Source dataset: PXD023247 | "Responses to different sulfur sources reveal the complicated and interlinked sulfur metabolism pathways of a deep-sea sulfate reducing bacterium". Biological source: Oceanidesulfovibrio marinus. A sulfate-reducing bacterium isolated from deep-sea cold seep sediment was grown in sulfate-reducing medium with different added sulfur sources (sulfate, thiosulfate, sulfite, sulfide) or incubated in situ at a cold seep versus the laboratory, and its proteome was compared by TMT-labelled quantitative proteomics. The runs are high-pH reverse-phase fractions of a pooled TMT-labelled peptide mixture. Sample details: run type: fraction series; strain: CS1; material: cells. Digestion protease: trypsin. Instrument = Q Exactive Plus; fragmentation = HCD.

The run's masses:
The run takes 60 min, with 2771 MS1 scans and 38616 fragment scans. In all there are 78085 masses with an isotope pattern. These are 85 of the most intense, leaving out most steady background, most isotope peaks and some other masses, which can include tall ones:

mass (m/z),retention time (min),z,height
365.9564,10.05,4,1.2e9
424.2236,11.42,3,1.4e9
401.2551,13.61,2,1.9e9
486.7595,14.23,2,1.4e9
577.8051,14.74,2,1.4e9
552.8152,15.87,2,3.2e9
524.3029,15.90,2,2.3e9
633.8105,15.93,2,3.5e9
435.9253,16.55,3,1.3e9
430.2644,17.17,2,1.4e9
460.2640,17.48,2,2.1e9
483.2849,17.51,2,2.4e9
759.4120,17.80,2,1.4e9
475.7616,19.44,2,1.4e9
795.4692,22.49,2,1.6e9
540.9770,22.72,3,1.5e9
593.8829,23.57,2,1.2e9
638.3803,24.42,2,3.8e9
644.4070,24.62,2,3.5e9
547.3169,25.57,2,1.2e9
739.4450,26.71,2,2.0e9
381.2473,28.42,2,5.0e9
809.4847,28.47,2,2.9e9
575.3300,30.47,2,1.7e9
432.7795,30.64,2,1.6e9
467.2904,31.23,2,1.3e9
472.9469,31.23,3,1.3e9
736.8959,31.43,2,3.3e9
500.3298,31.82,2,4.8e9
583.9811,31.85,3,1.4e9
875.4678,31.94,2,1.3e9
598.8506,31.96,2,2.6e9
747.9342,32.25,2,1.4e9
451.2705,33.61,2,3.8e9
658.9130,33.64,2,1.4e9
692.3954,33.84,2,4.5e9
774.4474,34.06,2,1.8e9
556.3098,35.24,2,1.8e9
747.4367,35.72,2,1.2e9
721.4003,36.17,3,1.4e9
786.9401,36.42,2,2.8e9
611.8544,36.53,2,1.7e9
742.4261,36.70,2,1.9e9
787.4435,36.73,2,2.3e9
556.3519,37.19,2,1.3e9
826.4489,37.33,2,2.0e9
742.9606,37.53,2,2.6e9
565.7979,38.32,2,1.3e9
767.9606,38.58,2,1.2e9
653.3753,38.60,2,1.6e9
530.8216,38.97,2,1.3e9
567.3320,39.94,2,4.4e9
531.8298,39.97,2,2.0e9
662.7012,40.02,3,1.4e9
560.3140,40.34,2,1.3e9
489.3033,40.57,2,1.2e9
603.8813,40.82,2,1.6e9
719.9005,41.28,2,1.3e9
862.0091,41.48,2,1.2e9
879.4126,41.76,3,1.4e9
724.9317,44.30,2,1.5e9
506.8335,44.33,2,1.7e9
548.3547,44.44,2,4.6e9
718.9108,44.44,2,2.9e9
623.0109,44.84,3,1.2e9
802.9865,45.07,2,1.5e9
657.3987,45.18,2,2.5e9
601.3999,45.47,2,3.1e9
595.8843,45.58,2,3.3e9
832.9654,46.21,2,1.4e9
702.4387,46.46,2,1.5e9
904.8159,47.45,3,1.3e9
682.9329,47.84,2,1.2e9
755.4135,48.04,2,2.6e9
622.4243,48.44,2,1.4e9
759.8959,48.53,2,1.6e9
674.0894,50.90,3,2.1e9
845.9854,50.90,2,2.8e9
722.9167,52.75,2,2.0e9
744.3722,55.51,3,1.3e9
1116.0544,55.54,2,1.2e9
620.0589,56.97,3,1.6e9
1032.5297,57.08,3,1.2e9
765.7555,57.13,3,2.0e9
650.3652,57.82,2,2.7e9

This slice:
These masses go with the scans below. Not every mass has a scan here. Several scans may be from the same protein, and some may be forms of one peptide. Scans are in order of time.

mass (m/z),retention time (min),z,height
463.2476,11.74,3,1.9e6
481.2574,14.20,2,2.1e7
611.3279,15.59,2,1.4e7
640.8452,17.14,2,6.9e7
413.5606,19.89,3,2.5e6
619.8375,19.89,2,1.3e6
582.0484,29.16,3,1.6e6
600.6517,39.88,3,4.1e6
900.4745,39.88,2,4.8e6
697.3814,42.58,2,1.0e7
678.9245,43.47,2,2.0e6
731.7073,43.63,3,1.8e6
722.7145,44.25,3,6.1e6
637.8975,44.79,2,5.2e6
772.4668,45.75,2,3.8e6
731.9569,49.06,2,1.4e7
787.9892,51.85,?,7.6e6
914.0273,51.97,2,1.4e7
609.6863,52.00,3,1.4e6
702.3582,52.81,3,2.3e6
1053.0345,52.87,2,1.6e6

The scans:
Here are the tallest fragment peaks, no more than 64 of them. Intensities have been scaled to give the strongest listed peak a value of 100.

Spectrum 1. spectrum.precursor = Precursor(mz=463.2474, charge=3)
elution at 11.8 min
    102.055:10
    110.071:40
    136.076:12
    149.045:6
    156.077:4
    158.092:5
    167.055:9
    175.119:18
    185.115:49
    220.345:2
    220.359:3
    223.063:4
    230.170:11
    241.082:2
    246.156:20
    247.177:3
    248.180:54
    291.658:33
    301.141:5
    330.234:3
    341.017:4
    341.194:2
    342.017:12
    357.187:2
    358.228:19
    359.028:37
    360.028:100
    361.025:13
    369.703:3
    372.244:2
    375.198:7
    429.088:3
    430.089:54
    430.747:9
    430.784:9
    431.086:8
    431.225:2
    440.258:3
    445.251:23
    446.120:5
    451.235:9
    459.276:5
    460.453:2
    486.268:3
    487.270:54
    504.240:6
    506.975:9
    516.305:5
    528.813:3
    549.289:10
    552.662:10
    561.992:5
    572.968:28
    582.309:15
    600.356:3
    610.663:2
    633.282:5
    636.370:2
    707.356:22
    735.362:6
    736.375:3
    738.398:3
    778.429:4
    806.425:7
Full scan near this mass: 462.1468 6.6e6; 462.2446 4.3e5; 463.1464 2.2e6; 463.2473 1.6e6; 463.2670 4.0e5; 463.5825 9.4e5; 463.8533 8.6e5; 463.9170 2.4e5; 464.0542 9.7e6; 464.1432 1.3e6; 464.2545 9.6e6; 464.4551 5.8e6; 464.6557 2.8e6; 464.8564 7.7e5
Peak annotations:
175.119: y1+ +R
445.251: y4+ +GNV
582.309: y5+ +H
291.658: y5++
341.194: y6++ +V
738.398: y7+ +G
369.703: y7++
451.235: y8++ +Y
372.244: b2+ +(+229.16)-AA
487.270: b3+ +D
707.356: b5+ +YG
806.425: b6+ +V
158.092: y1-NH3+
459.276: a3+
778.429: a6+
110.071: immonium H
136.076: immonium Y
230.170: cleaved tag
Leading candidate: (+229.16)-AADYGVHGNVR
Posterior probability: 99%

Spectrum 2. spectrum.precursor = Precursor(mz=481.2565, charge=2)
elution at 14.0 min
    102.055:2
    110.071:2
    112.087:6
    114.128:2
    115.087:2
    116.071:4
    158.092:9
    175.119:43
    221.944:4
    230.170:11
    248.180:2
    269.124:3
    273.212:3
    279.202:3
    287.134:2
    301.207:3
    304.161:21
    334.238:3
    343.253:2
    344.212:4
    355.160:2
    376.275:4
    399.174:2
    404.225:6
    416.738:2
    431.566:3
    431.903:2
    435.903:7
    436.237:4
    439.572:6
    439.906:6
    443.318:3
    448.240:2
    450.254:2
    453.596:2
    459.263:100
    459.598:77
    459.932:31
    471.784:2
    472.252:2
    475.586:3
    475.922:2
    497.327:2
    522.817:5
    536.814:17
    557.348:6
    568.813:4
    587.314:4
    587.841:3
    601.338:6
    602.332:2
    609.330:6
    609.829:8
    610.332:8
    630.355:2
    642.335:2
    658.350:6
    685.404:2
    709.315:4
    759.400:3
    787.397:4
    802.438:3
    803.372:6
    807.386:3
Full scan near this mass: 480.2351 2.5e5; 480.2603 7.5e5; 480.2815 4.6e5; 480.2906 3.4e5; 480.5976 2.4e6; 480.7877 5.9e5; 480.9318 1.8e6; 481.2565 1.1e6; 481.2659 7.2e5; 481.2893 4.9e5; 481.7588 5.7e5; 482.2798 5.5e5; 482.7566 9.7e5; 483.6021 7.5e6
Peak annotations:
175.119: y1+ +R
304.161: y2+ +E
344.212: b2+ +(+229.16)-GG
587.314: b4+ +WG
658.350: b5+ +A
787.397: b6+ +E
158.092: y1-NH3+
287.134: y2-NH3+
630.355: a5+
759.400: a6+
472.252: parent-H2O++
102.055: immonium E
112.087: immonium R-NH3
230.170: cleaved tag
Leading candidate: (+229.16)-GGWGAER
Posterior probability: 50%
Other possibilities: anything else, probability 50%

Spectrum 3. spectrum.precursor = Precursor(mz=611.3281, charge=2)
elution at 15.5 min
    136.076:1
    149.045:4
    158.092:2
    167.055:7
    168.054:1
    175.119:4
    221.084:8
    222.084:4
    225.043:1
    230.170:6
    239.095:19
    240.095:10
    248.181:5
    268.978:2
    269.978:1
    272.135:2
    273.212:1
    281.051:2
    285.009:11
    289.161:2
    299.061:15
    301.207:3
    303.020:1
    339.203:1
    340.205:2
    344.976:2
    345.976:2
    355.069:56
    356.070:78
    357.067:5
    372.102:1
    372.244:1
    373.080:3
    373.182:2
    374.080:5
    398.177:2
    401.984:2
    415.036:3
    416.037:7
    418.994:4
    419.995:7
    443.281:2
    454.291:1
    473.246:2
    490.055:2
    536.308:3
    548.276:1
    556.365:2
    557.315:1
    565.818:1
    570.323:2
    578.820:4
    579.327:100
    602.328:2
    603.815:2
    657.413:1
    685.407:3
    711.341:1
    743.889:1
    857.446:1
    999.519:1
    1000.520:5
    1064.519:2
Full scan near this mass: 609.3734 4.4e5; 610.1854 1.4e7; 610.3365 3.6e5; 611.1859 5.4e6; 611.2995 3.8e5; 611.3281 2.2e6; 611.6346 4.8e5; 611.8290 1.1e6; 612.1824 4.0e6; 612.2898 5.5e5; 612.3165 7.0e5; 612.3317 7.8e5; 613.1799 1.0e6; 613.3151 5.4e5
Peak annotations:
175.119: y1+ +R
289.161: y3+ +GG
301.207: b1+ +(+229.16)-A
372.244: b2+ +A
443.281: b3+ +A
556.365: b4+ +L
685.407: b5+ +E
158.092: y1-NH3+
272.135: y3-NH3+
373.182: y4-NH3+
473.246: y5-CH4SO+
857.446: y9-CH4SO+
273.212: a1+
657.413: a5+
579.327: parent-CH4SO++
230.170: cleaved tag
Leading candidate: (+229.16)-AAALEM(+15.99)TGGR
Posterior probability: 90%

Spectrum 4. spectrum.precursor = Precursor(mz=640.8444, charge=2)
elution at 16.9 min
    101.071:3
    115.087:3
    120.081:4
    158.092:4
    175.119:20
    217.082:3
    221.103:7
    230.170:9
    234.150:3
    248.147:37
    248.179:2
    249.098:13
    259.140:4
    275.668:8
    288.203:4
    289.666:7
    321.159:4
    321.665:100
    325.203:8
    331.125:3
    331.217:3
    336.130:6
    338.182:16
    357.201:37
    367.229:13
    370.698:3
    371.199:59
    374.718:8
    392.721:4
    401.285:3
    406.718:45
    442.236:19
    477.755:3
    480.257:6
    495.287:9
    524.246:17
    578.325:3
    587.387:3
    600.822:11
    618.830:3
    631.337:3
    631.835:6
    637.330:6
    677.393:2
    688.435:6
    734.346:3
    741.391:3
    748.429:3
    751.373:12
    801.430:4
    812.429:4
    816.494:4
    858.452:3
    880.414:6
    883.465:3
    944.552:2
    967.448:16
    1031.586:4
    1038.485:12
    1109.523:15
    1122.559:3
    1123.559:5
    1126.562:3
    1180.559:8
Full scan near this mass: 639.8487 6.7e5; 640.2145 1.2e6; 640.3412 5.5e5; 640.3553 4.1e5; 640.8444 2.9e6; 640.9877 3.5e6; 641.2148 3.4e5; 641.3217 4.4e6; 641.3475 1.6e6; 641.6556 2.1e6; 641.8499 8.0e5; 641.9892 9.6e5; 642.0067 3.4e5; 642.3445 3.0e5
Peak annotations:
175.119: y1+ +R
480.257: y4+ +GFT
331.217: b1+ +(+229.16)-T
801.430: b5+
858.452: b6+ +G
158.092: y1-NH3+
259.140: y2-NH3+
631.835: parent-H2O++
101.071: immonium Q
120.081: immonium F
230.170: cleaved tag
Leading candidate: (+229.16)-TQVNEGFTR
Posterior probability: 55%
Other possibilities: anything else, probability 45%

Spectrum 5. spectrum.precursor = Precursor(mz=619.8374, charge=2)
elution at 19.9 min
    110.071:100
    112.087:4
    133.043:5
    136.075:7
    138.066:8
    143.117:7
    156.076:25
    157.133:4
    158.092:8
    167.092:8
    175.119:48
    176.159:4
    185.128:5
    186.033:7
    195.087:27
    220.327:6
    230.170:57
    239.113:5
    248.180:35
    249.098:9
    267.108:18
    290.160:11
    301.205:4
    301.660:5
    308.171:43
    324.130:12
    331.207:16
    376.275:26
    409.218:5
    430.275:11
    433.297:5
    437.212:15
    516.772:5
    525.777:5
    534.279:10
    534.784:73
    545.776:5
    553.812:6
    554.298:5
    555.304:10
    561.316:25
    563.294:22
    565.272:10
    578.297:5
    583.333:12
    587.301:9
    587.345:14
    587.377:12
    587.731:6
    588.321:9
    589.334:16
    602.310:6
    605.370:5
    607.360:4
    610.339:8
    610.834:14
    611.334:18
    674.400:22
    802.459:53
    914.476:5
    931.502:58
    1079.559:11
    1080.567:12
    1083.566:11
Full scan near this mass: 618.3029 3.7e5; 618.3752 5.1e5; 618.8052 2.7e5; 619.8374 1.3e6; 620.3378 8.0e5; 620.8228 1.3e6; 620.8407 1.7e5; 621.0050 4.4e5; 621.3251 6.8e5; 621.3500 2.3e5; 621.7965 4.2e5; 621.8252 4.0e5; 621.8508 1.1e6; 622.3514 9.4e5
Peak annotations:
175.119: y1+ +R
331.207: y3+ +GV
430.275: y4+ +V
561.316: y5+ +M
674.400: y6+ +L
802.459: y7+ +Q
931.502: y8+ +E
534.784: y9++ +H
563.294: y10++ +G
308.171: b3+ +LGH
437.212: b4+ +E
565.272: b5+ +Q
158.092: y1-NH3+
914.476: y8-NH3+
525.777: y9-H2O++
290.160: b3-H2O+
143.117: a2+
409.218: a4+
610.834: parent-H2O++
167.092: internal-GH-CO
195.087: internal-GH
239.113: internal-HE-CO
249.098: internal-HE-H2O
267.108: internal-HE
324.130: internal-GHE
110.071: immonium H
112.087: immonium R-NH3
611.334: parent-H2O++ M+1
Leading candidate: LGHEQLMVGVR
Posterior probability: 99%

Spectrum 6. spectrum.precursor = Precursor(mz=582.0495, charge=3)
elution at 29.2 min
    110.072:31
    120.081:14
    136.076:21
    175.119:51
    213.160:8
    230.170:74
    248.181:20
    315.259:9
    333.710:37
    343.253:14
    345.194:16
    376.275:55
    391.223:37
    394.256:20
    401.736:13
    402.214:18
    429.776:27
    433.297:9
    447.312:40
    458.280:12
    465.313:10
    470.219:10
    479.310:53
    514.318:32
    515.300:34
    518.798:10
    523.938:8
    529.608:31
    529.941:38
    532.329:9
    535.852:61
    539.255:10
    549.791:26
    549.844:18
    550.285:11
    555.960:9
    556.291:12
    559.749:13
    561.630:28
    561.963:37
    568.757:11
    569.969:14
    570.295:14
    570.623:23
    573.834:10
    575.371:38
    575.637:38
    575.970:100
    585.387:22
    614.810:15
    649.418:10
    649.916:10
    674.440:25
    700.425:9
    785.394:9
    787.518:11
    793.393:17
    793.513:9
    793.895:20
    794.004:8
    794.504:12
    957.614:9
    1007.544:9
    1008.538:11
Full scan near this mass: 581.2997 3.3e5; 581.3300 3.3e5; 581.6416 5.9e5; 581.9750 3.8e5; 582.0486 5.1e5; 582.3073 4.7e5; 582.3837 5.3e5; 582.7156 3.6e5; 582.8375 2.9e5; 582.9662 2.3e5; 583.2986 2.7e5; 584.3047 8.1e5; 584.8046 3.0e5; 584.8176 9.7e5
Peak annotations:
376.275: y1+ +K(+229.16)
447.312: y2+ +A
575.371: y3+ +Q
674.440: y4+ +V
394.256: b3++ +(+229.16)-K(+229.16)AE
429.776: b4++ +A
957.614: b5+ +V
479.310: b5++
535.852: b6++ +L
585.387: b7++ +V
649.418: b8++ +Q
230.170: cleaved tag
649.916: b8++ M+1
Leading candidate: (+229.16)-K(+229.16)AEAVLVQAK(+229.16)
Posterior probability: 99%

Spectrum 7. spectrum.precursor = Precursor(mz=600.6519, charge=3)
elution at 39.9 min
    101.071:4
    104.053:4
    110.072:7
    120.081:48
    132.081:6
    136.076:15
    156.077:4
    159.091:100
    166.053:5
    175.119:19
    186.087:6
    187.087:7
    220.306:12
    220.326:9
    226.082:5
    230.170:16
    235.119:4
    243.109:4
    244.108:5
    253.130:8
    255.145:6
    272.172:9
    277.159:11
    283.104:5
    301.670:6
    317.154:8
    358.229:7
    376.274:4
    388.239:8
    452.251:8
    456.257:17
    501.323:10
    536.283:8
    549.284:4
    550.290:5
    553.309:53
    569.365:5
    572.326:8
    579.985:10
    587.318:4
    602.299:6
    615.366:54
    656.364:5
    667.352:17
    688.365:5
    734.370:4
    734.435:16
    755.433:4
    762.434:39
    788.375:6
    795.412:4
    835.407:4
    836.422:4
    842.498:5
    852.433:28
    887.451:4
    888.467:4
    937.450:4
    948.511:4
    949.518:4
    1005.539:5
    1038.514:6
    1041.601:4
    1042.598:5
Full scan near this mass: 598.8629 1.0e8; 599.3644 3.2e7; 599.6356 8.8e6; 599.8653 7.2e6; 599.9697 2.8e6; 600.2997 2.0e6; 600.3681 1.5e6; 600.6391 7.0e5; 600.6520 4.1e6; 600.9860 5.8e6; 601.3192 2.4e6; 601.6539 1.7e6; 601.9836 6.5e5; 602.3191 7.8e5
Peak annotations:
175.119: y1+ +R
272.172: y2+ +P
456.257: y4+ +PS
553.309: y5+ +P
277.159: y5++
667.352: y6+ +N
795.412: y7+ +Q
852.433: y8+ +G
1038.514: y9+ +W
388.239: b2+ +(+229.16)-GT
501.323: b3+ +L
615.366: b4+ +N
762.434: b5+ +F
948.511: b6+ +W
1005.539: b7+ +G
255.145: y2-NH3+
536.283: y5-NH3+
835.407: y8-NH3+
734.435: a5+
186.087: internal-GQ
243.109: internal-QN
244.108: internal-WG
101.071: immonium Q
120.081: immonium F
159.091: immonium W
230.170: cleaved tag
949.518: b6+ M+1
Leading candidate: (+229.16)-GTLNFWGQNPPSPR
Posterior probability: 99%

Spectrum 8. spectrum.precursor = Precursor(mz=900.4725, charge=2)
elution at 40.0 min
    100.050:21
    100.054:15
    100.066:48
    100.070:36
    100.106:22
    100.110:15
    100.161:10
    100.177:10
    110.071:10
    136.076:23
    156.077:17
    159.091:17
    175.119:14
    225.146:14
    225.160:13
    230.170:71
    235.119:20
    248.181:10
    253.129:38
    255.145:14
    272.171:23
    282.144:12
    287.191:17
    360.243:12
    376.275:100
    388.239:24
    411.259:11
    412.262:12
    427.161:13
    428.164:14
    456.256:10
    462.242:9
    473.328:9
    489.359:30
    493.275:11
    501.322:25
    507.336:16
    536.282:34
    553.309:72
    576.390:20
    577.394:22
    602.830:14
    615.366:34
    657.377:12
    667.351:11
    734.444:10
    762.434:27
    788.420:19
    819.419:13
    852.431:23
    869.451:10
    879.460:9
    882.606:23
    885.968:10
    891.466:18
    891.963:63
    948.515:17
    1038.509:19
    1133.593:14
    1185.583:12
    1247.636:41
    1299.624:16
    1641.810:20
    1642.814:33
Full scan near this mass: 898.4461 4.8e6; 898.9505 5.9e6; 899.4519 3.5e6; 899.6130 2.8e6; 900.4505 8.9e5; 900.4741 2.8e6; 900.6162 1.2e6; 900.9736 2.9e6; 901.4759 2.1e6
Same neutral mass as scan 7, at another charge and at about the same time. The peaks in common include that scan's b6+, y1+, y2+, y4+, y5+, y6+, y8+ and y9+.
Peak annotations:
175.119: y1+ +R
272.171: y2+ +P
456.256: y4+ +PS
553.309: y5+ +P
667.351: y6+ +N
852.431: y8+ +GQ
1038.509: y9+ +W
1185.583: y10+ +F
1299.624: y11+ +N
287.191: b1+ +(+229.16)-G
388.239: b2+ +T
501.322: b3+ +L
615.366: b4+ +N
762.434: b5+ +F
948.515: b6+ +W
1133.593: b8+ +GQ
1247.636: b9+ +N
255.145: y2-NH3+
536.282: y5-NH3+
360.243: a2+
473.328: a3+
734.444: a5+
891.466: parent-H2O++
891.963: parent-NH3++
282.144: internal-PPS
159.091: immonium W
230.170: cleaved tag
Leading candidate: (+229.16)-GTLNFWGQNPPSPR
Posterior probability: 99%

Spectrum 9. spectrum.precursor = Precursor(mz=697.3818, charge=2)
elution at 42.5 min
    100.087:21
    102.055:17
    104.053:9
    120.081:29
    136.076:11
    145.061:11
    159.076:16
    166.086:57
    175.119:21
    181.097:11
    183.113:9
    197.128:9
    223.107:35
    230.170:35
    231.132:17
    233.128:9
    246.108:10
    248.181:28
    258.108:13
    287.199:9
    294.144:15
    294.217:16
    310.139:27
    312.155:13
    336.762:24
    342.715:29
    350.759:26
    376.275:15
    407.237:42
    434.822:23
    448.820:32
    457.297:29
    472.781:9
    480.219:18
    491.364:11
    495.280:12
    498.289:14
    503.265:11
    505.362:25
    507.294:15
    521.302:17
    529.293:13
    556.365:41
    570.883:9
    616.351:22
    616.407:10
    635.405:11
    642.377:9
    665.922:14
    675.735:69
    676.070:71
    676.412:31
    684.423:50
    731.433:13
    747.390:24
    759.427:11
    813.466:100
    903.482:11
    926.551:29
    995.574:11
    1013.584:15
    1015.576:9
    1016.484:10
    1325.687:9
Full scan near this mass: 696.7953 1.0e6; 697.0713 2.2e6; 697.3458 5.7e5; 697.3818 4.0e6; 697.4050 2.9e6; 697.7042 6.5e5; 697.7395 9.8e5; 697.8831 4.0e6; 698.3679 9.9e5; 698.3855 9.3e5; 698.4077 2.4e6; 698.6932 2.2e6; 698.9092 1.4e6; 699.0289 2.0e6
Peak annotations:
166.086: y1+ +F
223.107: y2+ +G
310.139: y3+ +S
457.297: b2+ +(+229.16)-VQ
556.365: b3+ +V
684.423: b4+ +Q
813.466: b5+ +E
926.551: b6+ +I
1013.584: b7+ +S
995.574: b7-H2O+
246.108: internal-SAS
102.055: immonium E
120.081: immonium F
230.170: cleaved tag
Leading candidate: (+229.16)-VQVQEISASGF
Posterior probability: 99%

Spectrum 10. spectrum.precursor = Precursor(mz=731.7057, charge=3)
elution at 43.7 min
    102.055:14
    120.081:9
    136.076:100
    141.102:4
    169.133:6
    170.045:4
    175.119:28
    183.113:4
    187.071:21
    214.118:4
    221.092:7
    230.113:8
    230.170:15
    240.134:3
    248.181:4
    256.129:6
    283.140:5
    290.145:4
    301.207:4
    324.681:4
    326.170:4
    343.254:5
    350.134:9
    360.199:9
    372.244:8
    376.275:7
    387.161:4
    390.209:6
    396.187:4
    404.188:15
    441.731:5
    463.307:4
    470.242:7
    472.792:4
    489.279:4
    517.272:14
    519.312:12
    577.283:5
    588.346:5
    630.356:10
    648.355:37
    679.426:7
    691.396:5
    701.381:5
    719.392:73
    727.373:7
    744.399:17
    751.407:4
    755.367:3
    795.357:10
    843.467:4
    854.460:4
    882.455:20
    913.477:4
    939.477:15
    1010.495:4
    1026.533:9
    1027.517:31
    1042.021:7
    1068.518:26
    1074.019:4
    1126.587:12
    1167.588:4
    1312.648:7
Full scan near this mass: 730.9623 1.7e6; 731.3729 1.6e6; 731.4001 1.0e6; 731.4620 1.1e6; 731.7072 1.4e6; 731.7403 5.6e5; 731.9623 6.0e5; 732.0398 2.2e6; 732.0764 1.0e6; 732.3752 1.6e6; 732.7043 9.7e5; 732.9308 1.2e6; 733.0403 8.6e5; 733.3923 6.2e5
Peak annotations: nothing assigned
Leading candidate: no peptide assigned

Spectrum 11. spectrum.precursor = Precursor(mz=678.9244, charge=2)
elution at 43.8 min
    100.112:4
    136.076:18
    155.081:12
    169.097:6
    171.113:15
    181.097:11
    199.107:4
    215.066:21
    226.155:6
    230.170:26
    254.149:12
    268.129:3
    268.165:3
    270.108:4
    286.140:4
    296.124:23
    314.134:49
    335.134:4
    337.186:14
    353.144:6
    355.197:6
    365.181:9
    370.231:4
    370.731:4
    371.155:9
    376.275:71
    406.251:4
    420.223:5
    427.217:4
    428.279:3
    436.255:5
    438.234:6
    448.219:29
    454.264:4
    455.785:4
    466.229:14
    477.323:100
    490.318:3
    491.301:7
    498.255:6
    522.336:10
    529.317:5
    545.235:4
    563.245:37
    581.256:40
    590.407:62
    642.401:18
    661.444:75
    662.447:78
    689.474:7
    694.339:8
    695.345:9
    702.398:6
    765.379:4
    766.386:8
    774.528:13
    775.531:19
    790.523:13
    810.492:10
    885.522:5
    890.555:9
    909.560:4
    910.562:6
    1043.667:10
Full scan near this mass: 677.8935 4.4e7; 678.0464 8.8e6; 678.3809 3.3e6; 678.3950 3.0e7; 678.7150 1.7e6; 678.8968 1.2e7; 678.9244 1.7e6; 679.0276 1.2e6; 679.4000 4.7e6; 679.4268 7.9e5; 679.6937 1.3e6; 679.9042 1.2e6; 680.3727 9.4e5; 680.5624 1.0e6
Peak annotations: nothing assigned
Leading candidate: no peptide assigned

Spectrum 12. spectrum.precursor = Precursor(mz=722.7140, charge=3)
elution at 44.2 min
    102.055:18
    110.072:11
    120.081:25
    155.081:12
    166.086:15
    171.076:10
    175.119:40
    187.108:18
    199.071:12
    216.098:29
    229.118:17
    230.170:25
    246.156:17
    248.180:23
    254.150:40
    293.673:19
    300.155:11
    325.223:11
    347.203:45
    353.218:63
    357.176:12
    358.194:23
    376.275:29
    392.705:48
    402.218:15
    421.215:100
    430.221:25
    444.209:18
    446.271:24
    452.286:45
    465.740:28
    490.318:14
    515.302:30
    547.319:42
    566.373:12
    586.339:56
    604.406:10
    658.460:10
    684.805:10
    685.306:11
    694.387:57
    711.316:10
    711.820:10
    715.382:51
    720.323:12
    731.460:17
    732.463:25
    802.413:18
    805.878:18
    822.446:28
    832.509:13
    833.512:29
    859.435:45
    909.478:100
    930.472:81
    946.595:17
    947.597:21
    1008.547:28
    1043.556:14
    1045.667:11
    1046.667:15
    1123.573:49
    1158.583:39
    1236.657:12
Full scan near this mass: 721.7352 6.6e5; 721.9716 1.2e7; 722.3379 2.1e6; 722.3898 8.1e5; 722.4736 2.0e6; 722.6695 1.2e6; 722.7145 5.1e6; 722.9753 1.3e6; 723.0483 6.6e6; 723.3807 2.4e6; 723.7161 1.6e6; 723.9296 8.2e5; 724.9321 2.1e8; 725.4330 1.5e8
Peak annotations:
175.119: y1+ +R
246.156: y2+ +A
347.203: y3+ +T
446.271: y4+ +V
547.319: y5+ +T
694.387: y6+ +F
822.446: y7+ +Q
909.478: y8+ +S
1008.547: y9+ +V
1123.573: y10+ +D
1236.657: y11+ +L
402.218: b2+ +(+229.16)-GD
515.302: b3+ +L
586.339: b4+ +A
715.382: b5+ +E
802.413: b6+ +S
859.435: b7+ +G
930.472: b8+ +A
1043.556: b9+ +L
1158.583: b10+ +D
187.108: internal-VS
216.098: internal-SQ
229.118: internal-DL
300.155: internal-DLA
357.176: internal-GALD
102.055: immonium E
120.081: immonium F
230.170: cleaved tag
Leading candidate: (+229.16)-GDLAESGALDVSQFTVTAR
Posterior probability: 99%

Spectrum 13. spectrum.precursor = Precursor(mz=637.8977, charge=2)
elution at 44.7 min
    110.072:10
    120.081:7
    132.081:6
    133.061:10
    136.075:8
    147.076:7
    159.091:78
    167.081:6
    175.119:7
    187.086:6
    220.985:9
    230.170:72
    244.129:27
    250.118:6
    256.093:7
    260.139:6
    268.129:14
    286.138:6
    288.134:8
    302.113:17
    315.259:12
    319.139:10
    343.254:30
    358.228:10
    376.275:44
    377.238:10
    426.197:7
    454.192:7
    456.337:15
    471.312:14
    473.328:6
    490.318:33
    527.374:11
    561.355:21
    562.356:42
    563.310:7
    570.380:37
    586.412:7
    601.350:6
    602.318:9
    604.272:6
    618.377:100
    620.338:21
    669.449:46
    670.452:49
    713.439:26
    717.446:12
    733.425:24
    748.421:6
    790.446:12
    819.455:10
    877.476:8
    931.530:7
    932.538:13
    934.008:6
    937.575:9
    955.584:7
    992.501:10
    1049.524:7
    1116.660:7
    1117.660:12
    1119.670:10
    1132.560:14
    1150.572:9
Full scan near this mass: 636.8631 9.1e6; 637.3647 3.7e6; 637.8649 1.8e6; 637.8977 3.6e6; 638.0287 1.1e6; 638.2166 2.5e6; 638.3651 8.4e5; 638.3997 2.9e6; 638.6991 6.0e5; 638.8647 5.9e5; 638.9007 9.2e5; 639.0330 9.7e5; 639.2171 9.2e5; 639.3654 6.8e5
Peak annotations:
376.275: y1+ +K(+229.16)
562.356: y2+ +W
748.421: y4+ +AD
819.455: y5+ +A
932.538: y6+ +L
343.254: b1+ +(+229.16)-L
456.337: b2+ +L
527.374: b3+ +A
713.439: b5+ +AD
315.259: a1+
159.091: immonium W
230.170: cleaved tag
Leading candidate: (+229.16)-LLAADWK(+229.16)
Posterior probability: 98%

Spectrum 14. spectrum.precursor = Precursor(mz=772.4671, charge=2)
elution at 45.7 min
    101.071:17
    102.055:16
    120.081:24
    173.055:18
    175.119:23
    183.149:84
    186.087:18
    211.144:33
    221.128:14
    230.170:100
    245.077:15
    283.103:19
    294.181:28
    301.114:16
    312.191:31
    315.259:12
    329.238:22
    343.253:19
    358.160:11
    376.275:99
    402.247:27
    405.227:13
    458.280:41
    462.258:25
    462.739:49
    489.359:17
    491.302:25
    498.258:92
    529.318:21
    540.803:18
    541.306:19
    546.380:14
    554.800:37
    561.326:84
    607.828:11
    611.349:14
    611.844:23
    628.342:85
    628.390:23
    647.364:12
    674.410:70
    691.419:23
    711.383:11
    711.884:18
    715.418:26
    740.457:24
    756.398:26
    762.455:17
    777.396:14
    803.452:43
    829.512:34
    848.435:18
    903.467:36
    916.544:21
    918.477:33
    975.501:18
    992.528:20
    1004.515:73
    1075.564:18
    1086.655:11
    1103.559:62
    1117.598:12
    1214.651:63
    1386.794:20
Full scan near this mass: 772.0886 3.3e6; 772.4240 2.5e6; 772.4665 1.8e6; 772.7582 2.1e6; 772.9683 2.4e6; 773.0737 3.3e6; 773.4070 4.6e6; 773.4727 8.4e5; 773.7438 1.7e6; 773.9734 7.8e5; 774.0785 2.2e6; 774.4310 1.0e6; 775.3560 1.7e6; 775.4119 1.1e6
Peak annotations:
376.275: y1+ +K(+229.16)
489.359: y2+ +I
829.512: y5+ +PGW
916.544: y6+ +S
1086.655: y8+ +AV
343.253: b1+ +(+229.16)-I
458.280: b2+ +N(+0.98)
529.318: b3+ +A
628.390: b4+ +V
715.418: b5+ +S
315.259: a1+
230.170: cleaved tag
Leading candidate: (+229.16)-IN(+0.98)AVSPGWIK(+229.16)
Posterior probability: 98%

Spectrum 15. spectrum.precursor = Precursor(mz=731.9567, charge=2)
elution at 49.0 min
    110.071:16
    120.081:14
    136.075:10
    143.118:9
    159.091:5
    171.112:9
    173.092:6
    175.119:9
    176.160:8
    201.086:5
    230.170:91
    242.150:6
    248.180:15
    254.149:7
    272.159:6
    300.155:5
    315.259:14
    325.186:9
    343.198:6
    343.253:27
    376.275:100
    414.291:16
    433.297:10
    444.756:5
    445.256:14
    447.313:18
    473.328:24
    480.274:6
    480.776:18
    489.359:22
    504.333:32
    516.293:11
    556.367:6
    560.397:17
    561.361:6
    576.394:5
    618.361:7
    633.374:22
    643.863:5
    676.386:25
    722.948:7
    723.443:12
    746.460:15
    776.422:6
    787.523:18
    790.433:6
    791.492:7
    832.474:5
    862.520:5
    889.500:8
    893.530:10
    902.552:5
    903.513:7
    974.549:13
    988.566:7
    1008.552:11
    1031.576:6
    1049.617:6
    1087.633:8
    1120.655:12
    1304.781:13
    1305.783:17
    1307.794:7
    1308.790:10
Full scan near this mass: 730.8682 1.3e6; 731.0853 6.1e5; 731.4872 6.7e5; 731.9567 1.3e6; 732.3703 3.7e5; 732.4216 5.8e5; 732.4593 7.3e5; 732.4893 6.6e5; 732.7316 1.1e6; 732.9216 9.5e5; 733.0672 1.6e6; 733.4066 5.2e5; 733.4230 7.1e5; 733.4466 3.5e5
Peak annotations:
376.275: y1+ +K(+229.16)
489.359: y2+ +I
560.397: y3+ +A
787.523: y5+ +NL
902.552: y6+ +D
1049.617: y7+ +F
1120.655: y8+ +A
343.253: b1+ +(+229.16)-L
414.291: b2+ +A
561.361: b3+ +F
676.386: b4+ +D
790.433: b5+ +N
903.513: b6+ +L
974.549: b7+ +A
1087.633: b8+ +I
315.259: a1+
722.948: parent-H2O++
723.443: parent-NH3++
120.081: immonium F
230.170: cleaved tag
Leading candidate: (+229.16)-LAFDNLAIK(+229.16)
Posterior probability: 99%
Likely also present: (+229.16)-VNIFEGVM(+15.99)DGVVAM(+15.99)PK(+229.16)/3 at m/z 732.74, with y2+ 473.328, b3+ 556.367, b5+ 832.474, b6+ 889.500, b7+ 988.566

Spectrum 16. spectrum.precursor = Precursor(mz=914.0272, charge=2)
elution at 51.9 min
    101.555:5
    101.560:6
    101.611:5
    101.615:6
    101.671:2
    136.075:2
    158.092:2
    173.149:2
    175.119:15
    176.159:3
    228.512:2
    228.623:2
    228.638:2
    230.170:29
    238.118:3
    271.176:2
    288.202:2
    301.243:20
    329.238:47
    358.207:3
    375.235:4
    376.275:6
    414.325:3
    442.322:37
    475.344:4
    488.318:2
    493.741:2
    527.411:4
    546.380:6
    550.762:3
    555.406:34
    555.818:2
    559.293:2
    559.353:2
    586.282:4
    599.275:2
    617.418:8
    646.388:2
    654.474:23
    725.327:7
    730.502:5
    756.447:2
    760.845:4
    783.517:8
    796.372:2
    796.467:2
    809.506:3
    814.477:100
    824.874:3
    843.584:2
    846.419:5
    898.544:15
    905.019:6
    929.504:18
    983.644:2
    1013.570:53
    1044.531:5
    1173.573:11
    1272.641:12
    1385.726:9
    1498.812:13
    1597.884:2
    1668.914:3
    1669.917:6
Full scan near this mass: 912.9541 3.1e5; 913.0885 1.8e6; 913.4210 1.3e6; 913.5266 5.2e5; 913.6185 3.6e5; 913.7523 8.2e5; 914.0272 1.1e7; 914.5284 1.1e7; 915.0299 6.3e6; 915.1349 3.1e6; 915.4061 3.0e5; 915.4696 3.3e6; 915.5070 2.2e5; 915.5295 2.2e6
Peak annotations:
175.119: y1+ +R
288.202: y2+ +L
375.235: y3+ +S
488.318: y4+ +L
559.353: y5+ +A
646.388: y6+ +S
814.477: y8+ +PA
929.504: y9+ +D
1044.531: y10+ +D
1173.573: y11+ +E
1272.641: y12+ +V
1385.726: y13+ +L
1498.812: y14+ +L
329.238: b1+ +(+229.16)-V
442.322: b2+ +L
555.406: b3+ +L
654.474: b4+ +V
783.517: b5+ +E
898.544: b6+ +D
1013.570: b7+ +D
158.092: y1-NH3+
271.176: y2-NH3+
358.207: y3-NH3+
796.467: y8-H2O+
301.243: a1+
414.325: a2+
527.411: a3+
905.019: parent-H2O++
230.170: cleaved tag
Leading candidate: (+229.16)-VLLVEDDPASALSLR
Posterior probability: 99%

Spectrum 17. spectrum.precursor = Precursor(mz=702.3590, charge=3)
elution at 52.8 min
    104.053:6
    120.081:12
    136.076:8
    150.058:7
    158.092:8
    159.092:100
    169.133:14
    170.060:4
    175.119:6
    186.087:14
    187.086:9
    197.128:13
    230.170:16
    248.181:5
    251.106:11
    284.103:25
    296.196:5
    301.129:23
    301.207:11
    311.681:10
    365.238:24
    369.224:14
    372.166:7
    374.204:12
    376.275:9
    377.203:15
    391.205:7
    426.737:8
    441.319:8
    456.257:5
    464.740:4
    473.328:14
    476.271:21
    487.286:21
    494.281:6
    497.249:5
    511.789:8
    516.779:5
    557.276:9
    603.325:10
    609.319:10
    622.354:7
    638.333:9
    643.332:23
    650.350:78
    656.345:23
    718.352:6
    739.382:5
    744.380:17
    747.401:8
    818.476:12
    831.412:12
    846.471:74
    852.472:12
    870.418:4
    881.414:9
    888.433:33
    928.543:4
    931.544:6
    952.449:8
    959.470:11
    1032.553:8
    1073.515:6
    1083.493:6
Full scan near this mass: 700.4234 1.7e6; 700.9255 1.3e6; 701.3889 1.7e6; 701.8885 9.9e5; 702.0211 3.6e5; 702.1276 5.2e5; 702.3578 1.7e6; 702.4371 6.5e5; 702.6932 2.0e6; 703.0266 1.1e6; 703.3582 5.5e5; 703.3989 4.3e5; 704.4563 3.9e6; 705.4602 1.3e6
Peak annotations:
175.119: y1+ +R
369.224: y3+ +PP
456.257: y4+ +S
603.325: y5+ +F
718.352: y6+ +D
881.414: y7+ +Y
952.449: y8+ +A
1083.493: y9+ +M
557.276: b3+ +(+229.16)-DPD
656.345: b4+ +V
852.472: b6+ +PV
158.092: y1-NH3+
638.333: b4-H2O+
104.053: immonium M
120.081: immonium F
136.076: immonium Y
230.170: cleaved tag
Leading candidate: (+229.16)-DPDVPVVAMAYDFSPPR
Posterior probability: 99%

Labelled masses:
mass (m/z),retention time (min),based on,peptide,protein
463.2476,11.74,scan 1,(+229.16)-AADYGVHGNVR,Translocation and assembly module TamB C-terminal domain-containing protein (A0ABX6NHN5)
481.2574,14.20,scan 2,(+229.16)-GGWGAER (uncertain),"Translocation and assembly module TamB C-terminal domain-containing protein (A0ABX6NHN5), if the peptide is right"
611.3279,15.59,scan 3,(+229.16)-AAALEM(+15.99)TGGR,Short chain dehydrogenase (A0ABX6NDD9)
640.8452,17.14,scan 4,(+229.16)-TQVNEGFTR (uncertain),"histidine kinase (A0ABX6NKQ4), if the peptide is right"
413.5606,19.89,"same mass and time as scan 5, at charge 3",LGHEQLMVGVR,Short chain dehydrogenase (A0ABX6NDD9)
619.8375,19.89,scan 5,LGHEQLMVGVR,Short chain dehydrogenase (A0ABX6NDD9)
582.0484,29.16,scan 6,(+229.16)-K(+229.16)AEAVLVQAK(+229.16),histidine kinase (A0ABX6NKQ4)
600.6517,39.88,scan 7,(+229.16)-GTLNFWGQNPPSPR,Translocation and assembly module TamB C-terminal domain-containing protein (A0ABX6NHN5)
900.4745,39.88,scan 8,(+229.16)-GTLNFWGQNPPSPR,Translocation and assembly module TamB C-terminal domain-containing protein (A0ABX6NHN5)
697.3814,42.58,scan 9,(+229.16)-VQVQEISASGF,Translocation and assembly module TamB C-terminal domain-containing protein (A0ABX6NHN5)
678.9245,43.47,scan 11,unknown,-
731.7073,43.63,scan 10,unknown,-
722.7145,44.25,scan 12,(+229.16)-GDLAESGALDVSQFTVTAR,Translocation and assembly module TamB C-terminal domain-containing protein (A0ABX6NHN5)
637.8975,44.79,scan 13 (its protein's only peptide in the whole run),(+229.16)-LLAADWK(+229.16),DNA polymerase III subunit delta (A0ABX6NDE8) (rests on one peptide)
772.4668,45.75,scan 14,(+229.16)-IN(+0.98)AVSPGWIK(+229.16),Short chain dehydrogenase (A0ABX6NDD9)
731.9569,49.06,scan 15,(+229.16)-LAFDNLAIK(+229.16),Translocation and assembly module TamB C-terminal domain-containing protein (A0ABX6NHN5)
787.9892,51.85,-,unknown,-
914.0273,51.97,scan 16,(+229.16)-VLLVEDDPASALSLR,histidine kinase (A0ABX6NKQ4)
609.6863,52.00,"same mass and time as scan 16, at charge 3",(+229.16)-VLLVEDDPASALSLR,histidine kinase (A0ABX6NKQ4)
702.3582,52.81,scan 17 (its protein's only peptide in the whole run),(+229.16)-DPDVPVVAMAYDFSPPR,HAMP domain-containing protein (A0A6P1ZH01) (rests on one peptide)
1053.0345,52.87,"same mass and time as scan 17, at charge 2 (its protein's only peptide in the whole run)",(+229.16)-DPDVPVVAMAYDFSPPR,HAMP domain-containing protein (A0A6P1ZH01) (rests on one peptide)

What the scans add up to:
- Scans 1, 7, 8, 9, 12 and 15: 5 peptides of Translocation and assembly module TamB C-terminal domain-containing protein (E8L03_14915, A0ABX6NHN5). These scans cover residues 165-175, 605-623, 747-755, 853-863 and 1361-1374 of its 1534 residues. Scan 2 may belong here too.
- Scans 3, 5 and 14: 3 peptides of Short chain dehydrogenase (E8L03_02285, A0ABX6NDD9). These scans cover residues 75-85, 139-148 and 150-159 of its 199 residues.
- Scans 6 and 16: 2 peptides of histidine kinase (E8L03_18535, A0ABX6NKQ4). These scans cover residues 924-933 and 1194-1208 of its 1316 residues. Scan 4 may belong here too.